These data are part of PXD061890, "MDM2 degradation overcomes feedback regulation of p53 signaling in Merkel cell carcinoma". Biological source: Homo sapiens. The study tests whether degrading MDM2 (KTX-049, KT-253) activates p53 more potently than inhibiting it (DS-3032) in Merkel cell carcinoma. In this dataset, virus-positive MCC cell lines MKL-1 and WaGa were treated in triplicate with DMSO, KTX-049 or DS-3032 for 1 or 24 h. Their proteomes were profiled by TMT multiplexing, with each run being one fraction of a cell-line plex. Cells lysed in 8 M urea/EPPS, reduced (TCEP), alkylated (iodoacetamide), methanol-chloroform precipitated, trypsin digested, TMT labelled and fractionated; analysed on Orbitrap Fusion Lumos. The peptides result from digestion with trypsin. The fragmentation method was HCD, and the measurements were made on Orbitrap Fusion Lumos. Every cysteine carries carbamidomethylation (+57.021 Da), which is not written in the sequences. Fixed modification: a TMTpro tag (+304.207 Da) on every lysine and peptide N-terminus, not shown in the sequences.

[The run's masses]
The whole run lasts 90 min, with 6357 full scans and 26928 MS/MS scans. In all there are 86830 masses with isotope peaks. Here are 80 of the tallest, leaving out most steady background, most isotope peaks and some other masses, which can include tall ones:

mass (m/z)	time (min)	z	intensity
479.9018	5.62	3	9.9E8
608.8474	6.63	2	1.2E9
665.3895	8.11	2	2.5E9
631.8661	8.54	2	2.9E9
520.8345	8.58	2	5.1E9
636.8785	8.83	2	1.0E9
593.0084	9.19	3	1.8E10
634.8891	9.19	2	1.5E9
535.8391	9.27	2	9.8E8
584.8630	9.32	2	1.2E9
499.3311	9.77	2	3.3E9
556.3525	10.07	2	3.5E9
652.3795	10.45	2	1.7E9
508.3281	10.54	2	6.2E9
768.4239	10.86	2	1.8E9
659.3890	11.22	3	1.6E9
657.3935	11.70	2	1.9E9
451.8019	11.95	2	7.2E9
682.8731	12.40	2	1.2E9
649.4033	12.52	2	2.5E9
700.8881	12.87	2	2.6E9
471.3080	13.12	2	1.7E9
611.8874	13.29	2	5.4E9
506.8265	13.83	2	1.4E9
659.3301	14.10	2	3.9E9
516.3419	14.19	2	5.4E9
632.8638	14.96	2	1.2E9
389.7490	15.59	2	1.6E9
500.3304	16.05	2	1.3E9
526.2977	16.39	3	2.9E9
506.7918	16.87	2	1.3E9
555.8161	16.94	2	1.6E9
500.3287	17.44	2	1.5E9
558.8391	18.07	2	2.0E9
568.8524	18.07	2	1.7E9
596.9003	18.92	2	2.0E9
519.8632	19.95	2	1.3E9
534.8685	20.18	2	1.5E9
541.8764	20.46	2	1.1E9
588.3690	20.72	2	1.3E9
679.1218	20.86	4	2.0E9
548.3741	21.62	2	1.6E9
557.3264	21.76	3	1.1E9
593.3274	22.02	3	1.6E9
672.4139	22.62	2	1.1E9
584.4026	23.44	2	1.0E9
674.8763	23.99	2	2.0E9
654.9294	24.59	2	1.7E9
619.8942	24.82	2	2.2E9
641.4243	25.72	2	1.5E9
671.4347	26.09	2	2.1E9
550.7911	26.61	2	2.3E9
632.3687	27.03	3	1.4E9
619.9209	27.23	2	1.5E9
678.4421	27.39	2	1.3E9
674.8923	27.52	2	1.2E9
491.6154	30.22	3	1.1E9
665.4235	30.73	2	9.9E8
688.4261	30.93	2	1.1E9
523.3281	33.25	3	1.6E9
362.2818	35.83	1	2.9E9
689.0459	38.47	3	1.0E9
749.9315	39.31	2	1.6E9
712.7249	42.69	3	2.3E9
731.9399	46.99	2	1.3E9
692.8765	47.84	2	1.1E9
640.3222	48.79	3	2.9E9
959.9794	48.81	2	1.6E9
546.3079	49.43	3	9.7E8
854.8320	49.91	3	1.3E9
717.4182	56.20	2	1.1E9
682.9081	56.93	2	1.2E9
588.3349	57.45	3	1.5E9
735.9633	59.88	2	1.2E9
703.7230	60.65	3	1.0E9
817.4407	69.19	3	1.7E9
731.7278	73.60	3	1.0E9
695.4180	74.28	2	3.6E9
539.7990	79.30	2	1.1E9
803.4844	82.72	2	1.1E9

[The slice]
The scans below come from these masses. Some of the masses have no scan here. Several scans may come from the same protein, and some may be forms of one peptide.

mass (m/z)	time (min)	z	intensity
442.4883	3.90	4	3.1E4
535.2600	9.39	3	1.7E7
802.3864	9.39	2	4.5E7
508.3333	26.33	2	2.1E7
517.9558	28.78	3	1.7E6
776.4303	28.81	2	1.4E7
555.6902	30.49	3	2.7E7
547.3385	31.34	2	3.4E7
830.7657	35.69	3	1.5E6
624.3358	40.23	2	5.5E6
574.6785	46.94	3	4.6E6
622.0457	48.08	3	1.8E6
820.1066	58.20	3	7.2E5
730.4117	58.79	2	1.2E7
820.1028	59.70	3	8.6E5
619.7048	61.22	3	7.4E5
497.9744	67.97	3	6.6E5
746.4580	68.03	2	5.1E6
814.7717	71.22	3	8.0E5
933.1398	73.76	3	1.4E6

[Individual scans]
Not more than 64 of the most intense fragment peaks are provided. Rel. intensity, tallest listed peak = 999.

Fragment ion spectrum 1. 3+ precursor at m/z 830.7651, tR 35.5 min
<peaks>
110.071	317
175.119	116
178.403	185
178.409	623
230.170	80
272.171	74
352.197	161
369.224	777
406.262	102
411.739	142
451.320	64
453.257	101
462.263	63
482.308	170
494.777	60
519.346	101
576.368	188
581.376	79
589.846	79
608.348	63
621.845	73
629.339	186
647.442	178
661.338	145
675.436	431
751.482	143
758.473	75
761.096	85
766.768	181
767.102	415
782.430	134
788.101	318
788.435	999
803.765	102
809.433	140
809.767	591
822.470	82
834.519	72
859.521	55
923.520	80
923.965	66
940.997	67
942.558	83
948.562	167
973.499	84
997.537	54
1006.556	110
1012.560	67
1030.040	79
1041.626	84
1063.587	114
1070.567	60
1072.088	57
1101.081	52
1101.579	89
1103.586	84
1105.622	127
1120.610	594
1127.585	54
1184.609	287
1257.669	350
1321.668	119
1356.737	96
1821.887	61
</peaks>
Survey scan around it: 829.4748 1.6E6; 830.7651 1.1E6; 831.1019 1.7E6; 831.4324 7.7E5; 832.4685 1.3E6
ID: TIGVM(diox)TMVHGDNM(ox)GLVLPPR (50%) / TIGVMTM(diox)VHGDNM(ox)GLVLPPR (40%)
Labelled peaks (first sequence): 175.119 [y1], 272.171 [y2], 369.224 [y3], 482.308 [y4], 581.376 [y5], 751.482 [y7], 1012.560 [y9], 1127.585 [y10], 1184.609 [y11], 1321.668 [y12], 661.338 [y12^2], 406.262 [b1], 519.346 [b2], 576.368 [b3], 675.436 [b4], 352.197 [y3-17], 834.519 [y8-64], 948.562 [y9-64], 1063.587 [y10-64], 1120.610 [y11-64], 1257.669 [y12-64], 629.339 [y12-64^2], 1356.737 [y13-64], 647.442 [a4], 809.433 [prec-64^3], 110.071 [Imm-H]

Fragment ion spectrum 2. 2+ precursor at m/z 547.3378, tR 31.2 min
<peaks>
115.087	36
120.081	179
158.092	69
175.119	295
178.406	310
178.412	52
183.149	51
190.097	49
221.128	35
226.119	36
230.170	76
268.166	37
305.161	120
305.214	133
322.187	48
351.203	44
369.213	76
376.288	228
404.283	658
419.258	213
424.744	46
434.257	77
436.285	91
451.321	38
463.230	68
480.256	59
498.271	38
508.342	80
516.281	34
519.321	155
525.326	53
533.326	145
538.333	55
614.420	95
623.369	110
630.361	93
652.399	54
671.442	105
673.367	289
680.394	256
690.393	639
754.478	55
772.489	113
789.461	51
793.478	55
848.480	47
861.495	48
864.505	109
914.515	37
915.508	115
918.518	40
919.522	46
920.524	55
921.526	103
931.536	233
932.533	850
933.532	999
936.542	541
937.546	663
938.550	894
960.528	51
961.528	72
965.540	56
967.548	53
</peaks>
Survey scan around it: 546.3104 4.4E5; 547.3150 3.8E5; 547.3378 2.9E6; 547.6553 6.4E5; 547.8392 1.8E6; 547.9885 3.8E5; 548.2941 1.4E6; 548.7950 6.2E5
ID: VPLGTFR (95%)
Labelled peaks: 175.119 [y1], 322.187 [y2], 480.256 [y4], 690.393 [y6], 404.283 [b1], 614.420 [b3], 671.442 [b4], 772.489 [b5], 158.092 [y1-17], 305.161 [y2-17], 463.230 [y4-17], 673.367 [y6-17], 754.478 [b5-18], 376.288 [a1], 538.333 [prec-18^2], 268.166 [internal PLG], 369.213 [internal PLGT], 516.281 [internal PLGTF], 120.081 [Imm-F], 305.214 [intact tag]

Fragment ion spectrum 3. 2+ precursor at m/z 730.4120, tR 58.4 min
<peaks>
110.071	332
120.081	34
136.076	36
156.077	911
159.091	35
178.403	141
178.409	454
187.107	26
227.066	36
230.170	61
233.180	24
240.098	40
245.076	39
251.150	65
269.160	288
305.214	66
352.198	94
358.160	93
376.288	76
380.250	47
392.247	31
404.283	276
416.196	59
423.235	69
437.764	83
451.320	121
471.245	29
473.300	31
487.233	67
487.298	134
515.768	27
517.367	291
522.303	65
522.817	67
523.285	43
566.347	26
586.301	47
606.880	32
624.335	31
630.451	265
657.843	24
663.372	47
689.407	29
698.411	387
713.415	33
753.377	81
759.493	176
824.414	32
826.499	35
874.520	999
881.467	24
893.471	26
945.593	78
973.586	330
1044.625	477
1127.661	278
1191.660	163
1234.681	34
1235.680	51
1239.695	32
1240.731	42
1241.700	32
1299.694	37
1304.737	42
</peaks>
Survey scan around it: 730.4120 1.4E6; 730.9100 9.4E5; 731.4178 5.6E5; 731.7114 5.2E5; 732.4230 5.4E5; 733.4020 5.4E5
ID: VILEDVAM(ox)LH (99%)
Labelled peaks: 156.077 [y1], 269.160 [y2], 416.196 [y3], 487.233 [y4], 586.301 [y5], 404.283 [b1], 517.367 [b2], 630.451 [b3], 759.493 [b4], 874.520 [b5], 973.586 [b6], 1044.625 [b7], 1191.660 [b8], 1304.737 [b9], 251.150 [y2-18], 352.198 [y3-64], 423.235 [y4-64], 522.303 [y5-64], 1127.661 [b8-64], 376.288 [a1], 945.593 [a6], 698.411 [prec-64^2], 227.066 [internal ED-18], 245.076 [internal ED], 358.160 [internal LED], 471.245 [internal ILED], 110.071 [Imm-H], 305.214 [intact tag]

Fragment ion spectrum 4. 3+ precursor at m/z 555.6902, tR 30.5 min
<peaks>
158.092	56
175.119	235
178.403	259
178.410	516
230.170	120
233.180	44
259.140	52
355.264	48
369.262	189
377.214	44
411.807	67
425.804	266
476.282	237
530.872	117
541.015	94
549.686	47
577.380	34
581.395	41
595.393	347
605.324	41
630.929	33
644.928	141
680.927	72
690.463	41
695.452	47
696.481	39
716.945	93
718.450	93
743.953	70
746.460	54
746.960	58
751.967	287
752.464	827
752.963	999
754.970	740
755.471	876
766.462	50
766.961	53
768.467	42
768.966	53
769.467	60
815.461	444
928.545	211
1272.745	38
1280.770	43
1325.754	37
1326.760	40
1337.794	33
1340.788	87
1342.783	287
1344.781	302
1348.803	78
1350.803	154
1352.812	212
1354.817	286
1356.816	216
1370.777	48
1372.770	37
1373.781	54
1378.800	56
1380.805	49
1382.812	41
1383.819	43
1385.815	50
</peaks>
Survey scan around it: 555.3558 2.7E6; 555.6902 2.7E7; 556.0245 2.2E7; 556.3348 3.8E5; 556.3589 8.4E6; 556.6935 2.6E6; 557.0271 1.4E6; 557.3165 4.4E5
ID: KLPLEVTTR (99%)
Labelled peaks: 175.119 [y1], 377.214 [y3], 476.282 [y4], 605.324 [y5], 815.461 [y7], 928.545 [y8], 369.262 [b1^2], 425.804 [b2^2], 530.872 [b4^2], 595.393 [b5^2], 644.928 [b6^2], 695.452 [b7^2], 158.092 [y1-17], 259.140 [y2-17], 549.686 [prec-18^3]

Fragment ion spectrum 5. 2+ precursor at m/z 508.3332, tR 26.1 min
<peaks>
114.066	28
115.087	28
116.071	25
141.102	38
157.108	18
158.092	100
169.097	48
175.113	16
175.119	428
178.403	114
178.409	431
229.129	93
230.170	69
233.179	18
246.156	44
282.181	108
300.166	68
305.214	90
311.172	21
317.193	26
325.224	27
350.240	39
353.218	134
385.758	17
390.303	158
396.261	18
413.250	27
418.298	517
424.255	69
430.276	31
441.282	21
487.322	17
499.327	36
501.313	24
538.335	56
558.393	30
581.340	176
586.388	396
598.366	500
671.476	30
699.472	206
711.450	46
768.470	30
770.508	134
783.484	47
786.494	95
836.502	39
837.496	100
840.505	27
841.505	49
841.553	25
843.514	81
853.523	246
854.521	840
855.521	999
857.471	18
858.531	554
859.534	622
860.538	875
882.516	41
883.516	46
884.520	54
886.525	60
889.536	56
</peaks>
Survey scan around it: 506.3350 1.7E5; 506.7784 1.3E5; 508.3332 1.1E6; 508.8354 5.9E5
ID: LPALAAR (99%)
Labelled peaks: 175.119 [y1], 246.156 [y2], 317.193 [y3], 430.276 [y4], 501.313 [y5], 598.366 [y6], 418.298 [b1], 586.388 [b3], 699.472 [b4], 770.508 [b5], 841.553 [b6], 157.108 [y1-18], 158.092 [y1-17], 229.129 [y2-17], 300.166 [y3-17], 413.250 [y4-17], 581.340 [y6-17], 390.303 [a1], 558.393 [a3], 671.476 [a4], 499.327 [prec-18^2], 282.181 [internal PAL], 353.218 [internal PALA], 424.255 [internal PALAA], 305.214 [intact tag]

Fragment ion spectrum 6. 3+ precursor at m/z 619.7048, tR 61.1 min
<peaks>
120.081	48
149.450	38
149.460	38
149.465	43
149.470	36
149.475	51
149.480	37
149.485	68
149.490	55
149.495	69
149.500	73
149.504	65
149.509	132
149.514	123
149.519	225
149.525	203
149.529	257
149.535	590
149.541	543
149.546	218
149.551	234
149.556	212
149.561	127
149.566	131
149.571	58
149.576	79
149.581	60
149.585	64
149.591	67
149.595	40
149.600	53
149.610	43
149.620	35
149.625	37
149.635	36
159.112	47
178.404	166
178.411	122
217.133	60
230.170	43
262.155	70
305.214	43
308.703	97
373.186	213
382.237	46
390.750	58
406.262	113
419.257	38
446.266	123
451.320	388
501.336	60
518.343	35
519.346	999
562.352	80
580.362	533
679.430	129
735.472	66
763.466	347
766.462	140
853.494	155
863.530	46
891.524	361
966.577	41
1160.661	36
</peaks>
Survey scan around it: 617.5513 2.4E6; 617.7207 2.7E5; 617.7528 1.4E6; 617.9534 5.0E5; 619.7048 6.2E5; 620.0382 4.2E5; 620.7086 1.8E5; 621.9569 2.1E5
ID: TLPFQLSSVEK (99%)
Labelled peaks: 451.320 [y1], 580.362 [y2], 679.430 [y3], 766.462 [y4], 853.494 [y5], 966.577 [y6], 406.262 [b1], 519.346 [b2], 763.466 [b4], 891.524 [b5], 562.352 [y2-18], 501.336 [b2-18], 1160.661 [b8-18], 735.472 [a4], 863.530 [a5], 373.186 [internal PFQ], 120.081 [Imm-F], 305.214 [intact tag]

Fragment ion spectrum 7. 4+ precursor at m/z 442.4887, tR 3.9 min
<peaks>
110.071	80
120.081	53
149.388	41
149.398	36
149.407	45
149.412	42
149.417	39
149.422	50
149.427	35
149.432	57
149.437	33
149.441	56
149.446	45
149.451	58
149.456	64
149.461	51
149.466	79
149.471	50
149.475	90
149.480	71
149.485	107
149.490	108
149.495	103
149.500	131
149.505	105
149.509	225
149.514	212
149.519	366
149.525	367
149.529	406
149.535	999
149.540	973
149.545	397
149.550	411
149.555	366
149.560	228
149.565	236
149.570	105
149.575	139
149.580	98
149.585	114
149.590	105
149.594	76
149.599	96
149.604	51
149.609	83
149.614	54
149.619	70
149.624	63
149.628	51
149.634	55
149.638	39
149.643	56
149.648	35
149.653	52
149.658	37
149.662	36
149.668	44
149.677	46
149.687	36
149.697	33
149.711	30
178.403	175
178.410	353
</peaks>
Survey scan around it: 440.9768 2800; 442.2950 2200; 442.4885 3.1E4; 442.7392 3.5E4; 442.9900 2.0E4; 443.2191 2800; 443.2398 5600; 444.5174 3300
ID: no confident match

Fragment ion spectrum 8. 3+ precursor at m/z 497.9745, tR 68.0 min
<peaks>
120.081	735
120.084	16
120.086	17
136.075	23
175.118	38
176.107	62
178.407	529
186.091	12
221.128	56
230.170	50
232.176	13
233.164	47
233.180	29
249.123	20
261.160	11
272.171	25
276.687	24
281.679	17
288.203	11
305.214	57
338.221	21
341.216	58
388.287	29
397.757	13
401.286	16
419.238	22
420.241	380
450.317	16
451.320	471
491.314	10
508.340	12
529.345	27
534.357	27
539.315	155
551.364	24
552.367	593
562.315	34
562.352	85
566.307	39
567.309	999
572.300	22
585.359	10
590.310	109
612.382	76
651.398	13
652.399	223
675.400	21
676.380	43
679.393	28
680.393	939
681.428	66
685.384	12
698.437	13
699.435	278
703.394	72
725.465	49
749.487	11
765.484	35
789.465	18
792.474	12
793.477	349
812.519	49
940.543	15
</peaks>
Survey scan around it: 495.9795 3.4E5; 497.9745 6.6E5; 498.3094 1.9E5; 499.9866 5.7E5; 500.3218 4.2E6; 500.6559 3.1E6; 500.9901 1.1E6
ID: DFILFTK (98%)
Labelled peaks: 451.320 [y1], 552.367 [y2], 276.687 [y2^2], 699.435 [y3], 812.519 [y4], 420.241 [b1], 567.309 [b2], 680.393 [b3], 793.477 [b4], 940.543 [b5], 534.357 [y2-18], 681.428 [y3-18], 341.216 [y3-18^2], 397.757 [y4-18^2], 539.315 [a2], 652.399 [a3], 765.484 [a4], 221.128 [internal FT-28], 233.164 [internal FI-28], 249.123 [internal FT], 261.160 [internal FI], 120.081 [Imm-F], 305.214 [intact tag]

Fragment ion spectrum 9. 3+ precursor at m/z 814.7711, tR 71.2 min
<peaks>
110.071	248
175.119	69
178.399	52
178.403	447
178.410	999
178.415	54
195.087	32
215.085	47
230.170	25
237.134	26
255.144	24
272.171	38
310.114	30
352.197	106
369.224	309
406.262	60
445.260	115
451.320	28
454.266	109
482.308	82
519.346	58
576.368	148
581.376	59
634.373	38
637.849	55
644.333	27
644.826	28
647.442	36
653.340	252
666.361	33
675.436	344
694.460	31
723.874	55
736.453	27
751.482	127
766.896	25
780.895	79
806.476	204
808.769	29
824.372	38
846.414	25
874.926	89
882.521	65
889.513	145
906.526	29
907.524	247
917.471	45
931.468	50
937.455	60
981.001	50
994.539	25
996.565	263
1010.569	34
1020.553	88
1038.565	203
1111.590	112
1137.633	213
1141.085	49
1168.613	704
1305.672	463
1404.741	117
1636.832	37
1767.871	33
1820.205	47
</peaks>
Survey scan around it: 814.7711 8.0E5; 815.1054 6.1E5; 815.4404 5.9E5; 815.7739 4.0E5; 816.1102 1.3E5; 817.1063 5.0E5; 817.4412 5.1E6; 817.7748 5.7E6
ID: TIGVMTMVHGDNMGLVLPPR (99%)
Labelled peaks: 175.119 [y1], 272.171 [y2], 369.224 [y3], 482.308 [y4], 581.376 [y5], 694.460 [y6], 751.482 [y7], 882.521 [y8], 996.565 [y9], 1111.590 [y10], 1168.613 [y11], 1305.672 [y12], 653.340 [y12^2], 1404.741 [y13], 1636.832 [y15], 1767.871 [y16], 406.262 [b1], 519.346 [b2], 576.368 [b3], 675.436 [b4], 806.476 [b5], 907.524 [b6], 1038.565 [b7], 1137.633 [b8], 637.849 [b9^2], 666.361 [b10^2], 723.874 [b11^2], 780.895 [b12^2], 846.414 [b13^2], 874.926 [b14^2], 931.468 [b15^2], 981.001 [b16^2], 255.144 [y2-17], 352.197 [y3-17], 644.333 [y12-18^2], 644.826 [y12-17^2], 889.513 [b6-18], 1020.553 [b7-18], 647.442 [a4], 1010.569 [a7], 808.769 [prec-18^3], 195.087 [internal HG], 237.134 [internal VH], 310.114 [internal HGD], 110.071 [Imm-H]

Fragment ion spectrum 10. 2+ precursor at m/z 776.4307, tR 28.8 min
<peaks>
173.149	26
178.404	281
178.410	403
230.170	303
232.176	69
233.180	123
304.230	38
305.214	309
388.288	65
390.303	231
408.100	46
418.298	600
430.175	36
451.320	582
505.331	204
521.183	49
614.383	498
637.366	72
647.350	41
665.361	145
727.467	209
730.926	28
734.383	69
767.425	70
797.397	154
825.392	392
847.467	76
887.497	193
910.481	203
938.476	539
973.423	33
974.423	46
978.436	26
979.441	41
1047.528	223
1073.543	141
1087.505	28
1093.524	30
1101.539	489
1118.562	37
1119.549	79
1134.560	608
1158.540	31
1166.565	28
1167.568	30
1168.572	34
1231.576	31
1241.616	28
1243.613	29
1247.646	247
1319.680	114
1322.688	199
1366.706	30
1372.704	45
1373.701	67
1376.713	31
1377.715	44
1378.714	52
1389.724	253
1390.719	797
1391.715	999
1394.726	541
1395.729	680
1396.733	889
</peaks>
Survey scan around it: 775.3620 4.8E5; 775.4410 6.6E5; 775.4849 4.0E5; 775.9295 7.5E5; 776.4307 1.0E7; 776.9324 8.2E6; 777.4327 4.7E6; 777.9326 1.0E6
ID: LSCCLYK (99%)
Labelled peaks: 451.320 [y1], 614.383 [y2], 727.467 [y3], 887.497 [y4], 1047.528 [y5], 1134.560 [y6], 418.298 [b1], 505.331 [b2], 665.361 [b3], 825.392 [b4], 938.476 [b5], 1101.539 [b6], 647.350 [b3-18], 390.303 [a1], 637.366 [a3], 797.397 [a4], 910.481 [a5], 1073.543 [a6], 767.425 [prec-18^2], 408.100 [internal SCC], 521.183 [internal SCCL], 305.214 [intact tag]

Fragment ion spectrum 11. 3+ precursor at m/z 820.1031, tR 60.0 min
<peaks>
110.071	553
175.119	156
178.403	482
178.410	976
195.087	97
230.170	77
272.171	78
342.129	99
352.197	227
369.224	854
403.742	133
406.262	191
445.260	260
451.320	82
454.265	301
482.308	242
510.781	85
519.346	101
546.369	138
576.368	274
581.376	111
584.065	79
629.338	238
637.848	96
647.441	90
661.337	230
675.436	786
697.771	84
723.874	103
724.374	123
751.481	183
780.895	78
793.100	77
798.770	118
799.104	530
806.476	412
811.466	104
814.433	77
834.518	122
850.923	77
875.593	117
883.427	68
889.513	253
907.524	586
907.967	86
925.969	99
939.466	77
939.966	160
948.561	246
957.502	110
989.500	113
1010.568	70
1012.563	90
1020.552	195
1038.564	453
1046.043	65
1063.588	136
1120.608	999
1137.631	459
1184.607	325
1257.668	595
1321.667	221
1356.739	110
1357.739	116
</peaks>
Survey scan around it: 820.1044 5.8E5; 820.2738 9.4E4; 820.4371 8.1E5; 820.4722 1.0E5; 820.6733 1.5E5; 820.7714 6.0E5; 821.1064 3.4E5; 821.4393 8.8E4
Against scan 9, this peptide measures about 16.00 Da heavier. Recurring here: scan 9's b11^2, b12^2, y1, y2, y3, y4, y5 and y7. Shifted by that mass, divided by the ion's charge: that scan's b15^2 to 939.466, y9 to 1012.563, y11 to 1184.607, y12 to 1321.667, y12^2 to 661.337.
ID: TIGVMTMVHGDNM(ox)GLVLPPR (99%)
Labelled peaks: 175.119 [y1], 272.171 [y2], 369.224 [y3], 482.308 [y4], 581.376 [y5], 751.481 [y7], 1012.563 [y9], 1184.607 [y11], 1321.667 [y12], 661.337 [y12^2], 406.262 [b1], 519.346 [b2], 576.368 [b3], 675.436 [b4], 806.476 [b5], 907.524 [b6], 1038.564 [b7], 1137.631 [b8], 637.848 [b9^2], 723.874 [b11^2], 780.895 [b12^2], 939.466 [b15^2], 352.197 [y3-17], 834.518 [y8-64], 948.561 [y9-64], 1063.588 [y10-64], 1120.608 [y11-64], 1257.668 [y12-64], 629.338 [y12-64^2], 1356.739 [y13-64], 883.427 [y16-18^2], 889.513 [b6-18], 1020.552 [b7-18], 647.441 [a4], 1010.568 [a7], 798.770 [prec-64^3], 814.433 [prec-17^3], 195.087 [internal HG], 110.071 [Imm-H], 724.374 [b11^2 M+1], 939.966 [b15^2 M+1], 1357.739 [y13-64 M+1]

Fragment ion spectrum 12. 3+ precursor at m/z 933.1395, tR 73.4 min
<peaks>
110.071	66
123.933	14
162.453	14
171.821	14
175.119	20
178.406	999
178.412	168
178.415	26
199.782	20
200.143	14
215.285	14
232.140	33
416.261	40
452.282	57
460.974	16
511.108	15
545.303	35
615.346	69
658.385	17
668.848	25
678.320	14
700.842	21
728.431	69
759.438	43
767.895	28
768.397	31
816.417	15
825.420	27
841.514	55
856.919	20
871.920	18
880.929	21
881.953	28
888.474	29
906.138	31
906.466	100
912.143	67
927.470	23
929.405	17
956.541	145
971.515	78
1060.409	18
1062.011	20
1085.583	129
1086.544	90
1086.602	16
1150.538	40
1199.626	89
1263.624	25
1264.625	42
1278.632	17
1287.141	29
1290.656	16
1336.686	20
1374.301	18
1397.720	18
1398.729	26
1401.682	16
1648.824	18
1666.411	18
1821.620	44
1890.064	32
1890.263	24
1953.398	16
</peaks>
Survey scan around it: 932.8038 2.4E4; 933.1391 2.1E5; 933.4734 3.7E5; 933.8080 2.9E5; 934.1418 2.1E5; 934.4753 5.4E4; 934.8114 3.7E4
ID: FYILDEPTNHLDM(ox)ETIEALGR (99%)
Labelled peaks: 175.119 [y1], 232.140 [y2], 416.261 [y4], 545.303 [y5], 658.385 [y6], 759.438 [y7], 888.474 [y8], 1150.538 [y10], 1263.624 [y11], 700.842 [y12^2], 856.919 [y15^2], 452.282 [b1], 615.346 [b2], 728.431 [b3], 841.514 [b4], 956.541 [b5], 1085.583 [b6], 1397.720 [b9], 767.895 [b10^2], 881.953 [b12^2], 971.515 [y9-64], 1086.544 [y10-64], 1199.626 [y11-64], 1336.686 [y12-64], 668.848 [y12-64^2], 1648.824 [y15-64], 1062.011 [b15-17^2], 927.470 [prec-17^3], 678.320 [internal PTNHLD], 110.071 [Imm-H], 768.397 [b10^2 M+1], 1398.729 [b9 M+1]

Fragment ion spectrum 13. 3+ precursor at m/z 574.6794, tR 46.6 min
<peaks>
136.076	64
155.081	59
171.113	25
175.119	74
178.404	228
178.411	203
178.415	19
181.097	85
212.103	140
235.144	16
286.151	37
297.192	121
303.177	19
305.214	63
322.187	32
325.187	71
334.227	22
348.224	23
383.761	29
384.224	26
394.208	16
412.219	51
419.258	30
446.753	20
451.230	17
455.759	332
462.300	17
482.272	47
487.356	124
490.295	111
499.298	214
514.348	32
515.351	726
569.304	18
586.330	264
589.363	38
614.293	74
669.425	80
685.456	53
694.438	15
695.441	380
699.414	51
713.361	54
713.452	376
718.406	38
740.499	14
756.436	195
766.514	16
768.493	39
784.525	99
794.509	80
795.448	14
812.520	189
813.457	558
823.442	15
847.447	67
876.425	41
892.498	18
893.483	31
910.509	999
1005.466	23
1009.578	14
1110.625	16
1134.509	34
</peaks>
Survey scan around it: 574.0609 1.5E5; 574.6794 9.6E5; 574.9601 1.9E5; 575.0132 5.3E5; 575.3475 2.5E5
ID: PLPTVPGGLSPVQR (99%)
Labelled peaks: 175.119 [y1], 303.177 [y2], 499.298 [y4], 586.330 [y5], 699.414 [y6], 756.436 [y7], 813.457 [y8], 910.509 [y9], 455.759 [y9^2], 1009.578 [y10], 1110.625 [y11], 515.351 [b2], 713.452 [b4], 812.520 [b5], 286.151 [y2-17], 482.272 [y4-17], 569.304 [y5-17], 795.448 [y8-18], 892.498 [y9-18], 893.483 [y9-17], 446.753 [y9-18^2], 695.441 [b4-18], 794.509 [b5-18], 487.356 [a2], 685.456 [a4], 784.525 [a5], 155.081 [internal PG], 171.113 [internal GL], 212.103 [internal PGG], 325.187 [internal PVQ], 412.219 [internal SPVQ], 305.214 [intact tag]

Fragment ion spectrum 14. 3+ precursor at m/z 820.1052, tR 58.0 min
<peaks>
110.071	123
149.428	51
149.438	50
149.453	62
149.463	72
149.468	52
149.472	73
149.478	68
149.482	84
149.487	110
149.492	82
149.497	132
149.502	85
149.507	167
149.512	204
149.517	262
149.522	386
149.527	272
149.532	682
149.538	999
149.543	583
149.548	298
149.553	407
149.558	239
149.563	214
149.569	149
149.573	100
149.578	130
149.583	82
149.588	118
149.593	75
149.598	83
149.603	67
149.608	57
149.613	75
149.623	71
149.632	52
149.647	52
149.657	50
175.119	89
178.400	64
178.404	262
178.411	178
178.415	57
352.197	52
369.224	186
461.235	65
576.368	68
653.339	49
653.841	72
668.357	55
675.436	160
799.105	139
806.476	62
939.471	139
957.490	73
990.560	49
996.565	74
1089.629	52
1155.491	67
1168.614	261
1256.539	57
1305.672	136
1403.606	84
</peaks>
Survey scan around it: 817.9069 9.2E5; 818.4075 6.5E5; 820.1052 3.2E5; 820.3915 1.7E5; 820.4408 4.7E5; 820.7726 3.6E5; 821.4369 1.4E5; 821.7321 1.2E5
The same precursor as scan 11, but 2 min earlier. A modification may sit on another residue here, which would move the fragments between the two sites. The peaks in common include scan 11's b3, b4, b5, b15^2, y1 and y3.
ID: TIGVMTM(ox)VHGDNMGLVLPPR (85%)
Labelled peaks: 175.119 [y1], 369.224 [y3], 996.565 [y9], 1168.614 [y11], 1305.672 [y12], 653.339 [y12^2], 576.368 [b3], 675.436 [b4], 806.476 [b5], 939.471 [b15^2], 352.197 [y3-17], 990.560 [b7-64], 1089.629 [b8-64], 110.071 [Imm-H], 653.841 [y12^2 M+1]

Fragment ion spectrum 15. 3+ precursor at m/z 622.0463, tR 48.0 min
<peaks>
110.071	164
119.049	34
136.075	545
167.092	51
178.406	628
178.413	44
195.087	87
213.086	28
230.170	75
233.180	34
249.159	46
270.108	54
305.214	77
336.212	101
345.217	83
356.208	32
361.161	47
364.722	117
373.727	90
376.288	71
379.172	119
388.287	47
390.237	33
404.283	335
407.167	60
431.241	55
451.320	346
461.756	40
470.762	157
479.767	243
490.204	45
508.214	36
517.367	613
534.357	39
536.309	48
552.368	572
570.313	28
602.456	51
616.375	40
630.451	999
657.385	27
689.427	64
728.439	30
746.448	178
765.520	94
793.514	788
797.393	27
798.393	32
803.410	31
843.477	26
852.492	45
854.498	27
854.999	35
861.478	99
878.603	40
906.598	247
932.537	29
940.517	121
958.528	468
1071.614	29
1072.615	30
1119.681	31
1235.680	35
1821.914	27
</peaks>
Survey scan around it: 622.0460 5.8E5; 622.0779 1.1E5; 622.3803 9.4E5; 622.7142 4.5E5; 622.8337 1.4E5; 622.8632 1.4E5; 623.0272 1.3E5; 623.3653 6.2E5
ID: VLIYIPDGHTK (99%)
Labelled peaks: 451.320 [y1], 552.368 [y2], 689.427 [y3], 345.217 [y3^2], 746.448 [y4], 373.727 [y4^2], 861.478 [y5], 431.241 [y5^2], 958.528 [y6], 479.767 [y6^2], 1071.614 [y7], 536.309 [y7^2], 404.283 [b1], 517.367 [b2], 630.451 [b3], 793.514 [b4], 906.598 [b5], 534.357 [y2-18], 336.212 [y3-18^2], 728.439 [y4-18], 364.722 [y4-18^2], 940.517 [y6-18], 470.762 [y6-18^2], 376.288 [a1], 602.456 [a3], 765.520 [a4], 878.603 [a5], 616.375 [prec-17^3], 167.092 [internal GH-28], 195.087 [internal GH], 213.086 [internal PD], 270.108 [internal PDG], 390.237 [internal LIY], 407.167 [internal PDGH], 508.214 [internal PDGHT], 110.071 [Imm-H], 136.075 [Imm-Y], 305.214 [intact tag], 1072.615 [y7 M+1]

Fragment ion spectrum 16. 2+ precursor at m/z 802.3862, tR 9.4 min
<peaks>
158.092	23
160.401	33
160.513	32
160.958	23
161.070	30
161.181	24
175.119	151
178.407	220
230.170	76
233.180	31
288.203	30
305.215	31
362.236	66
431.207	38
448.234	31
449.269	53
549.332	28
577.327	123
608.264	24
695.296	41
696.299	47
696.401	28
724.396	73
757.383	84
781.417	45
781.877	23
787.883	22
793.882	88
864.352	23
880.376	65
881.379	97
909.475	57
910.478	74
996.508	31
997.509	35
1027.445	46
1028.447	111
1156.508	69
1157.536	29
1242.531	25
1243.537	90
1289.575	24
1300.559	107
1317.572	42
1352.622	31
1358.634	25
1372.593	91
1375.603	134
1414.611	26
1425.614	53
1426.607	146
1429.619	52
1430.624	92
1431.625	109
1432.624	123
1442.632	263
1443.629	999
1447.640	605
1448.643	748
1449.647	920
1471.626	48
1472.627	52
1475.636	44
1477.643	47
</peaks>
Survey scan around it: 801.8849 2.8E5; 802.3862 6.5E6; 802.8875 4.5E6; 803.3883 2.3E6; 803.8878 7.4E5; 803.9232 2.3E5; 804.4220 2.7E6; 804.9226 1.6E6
ID: GSQFGQSCCLR (90%)
Labelled peaks: 175.119 [y1], 288.203 [y2], 448.234 [y3], 608.264 [y4], 695.296 [y5], 880.376 [y7], 1027.445 [y8], 1242.531 [y10], 362.236 [b1], 449.269 [b2], 577.327 [b3], 724.396 [b4], 781.417 [b5], 909.475 [b6], 996.508 [b7], 158.092 [y1-17], 431.207 [y3-17], 549.332 [a3], 696.401 [a4], 305.215 [intact tag], 997.509 [b7 M+1]

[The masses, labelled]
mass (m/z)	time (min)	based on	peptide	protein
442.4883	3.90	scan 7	unknown	-
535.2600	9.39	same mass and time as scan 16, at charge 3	GSQFGQSCCLR	EPRS1
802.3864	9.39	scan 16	GSQFGQSCCLR	EPRS1
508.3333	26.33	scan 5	LPALAAR	MORC2 (or a close relative)
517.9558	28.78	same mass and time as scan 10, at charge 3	LSCCLYK	MORC2
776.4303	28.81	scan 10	LSCCLYK	MORC2
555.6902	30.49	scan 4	KLPLEVTTR	MORC2
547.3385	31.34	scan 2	VPLGTFR	MORC2
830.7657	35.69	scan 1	TIGVM(diox)TMVHGDNM(ox)GLVLPPR (site uncertain)	EPRS1
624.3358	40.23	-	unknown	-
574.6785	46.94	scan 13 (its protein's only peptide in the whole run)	PLPTVPGGLSPVQR	TCP11L1 (rests on one peptide)
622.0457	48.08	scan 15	VLIYIPDGHTK	EPRS1
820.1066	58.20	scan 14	TIGVMTM(ox)VHGDNMGLVLPPR	EPRS1
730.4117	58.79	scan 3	VILEDVAM(ox)LH	EPRS1
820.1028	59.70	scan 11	TIGVMTMVHGDNM(ox)GLVLPPR	EPRS1
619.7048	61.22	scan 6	TLPFQLSSVEK	MORC2
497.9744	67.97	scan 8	DFILFTK	MORC2 (or a close relative)
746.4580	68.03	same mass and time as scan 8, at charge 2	DFILFTK	MORC2 (or a close relative)
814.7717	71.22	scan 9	TIGVMTMVHGDNMGLVLPPR	EPRS1
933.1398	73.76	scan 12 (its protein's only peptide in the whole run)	FYILDEPTNHLDM(ox)ETIEALGR	ABCF3 (rests on one peptide)

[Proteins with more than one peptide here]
- Scans 1, 3, 9, 11, 14, 15 and 16: 4 peptides of Bifunctional glutamate/proline--tRNA ligase (EPRS1, P07814). These scans cover residues 251-260, 329-339, 698-708 and 1279-1298 of its 1512 residues.
- Scans 2, 4, 5, 6, 8 and 10: 6 peptides of ATPase MORC2 (MORC2, Q9Y6X9). These scans cover residues 114-120, 267-273, 507-517, 545-551, 592-600 and 653-659 of its 1032 residues. 2 of the peptides could also come from a close relative.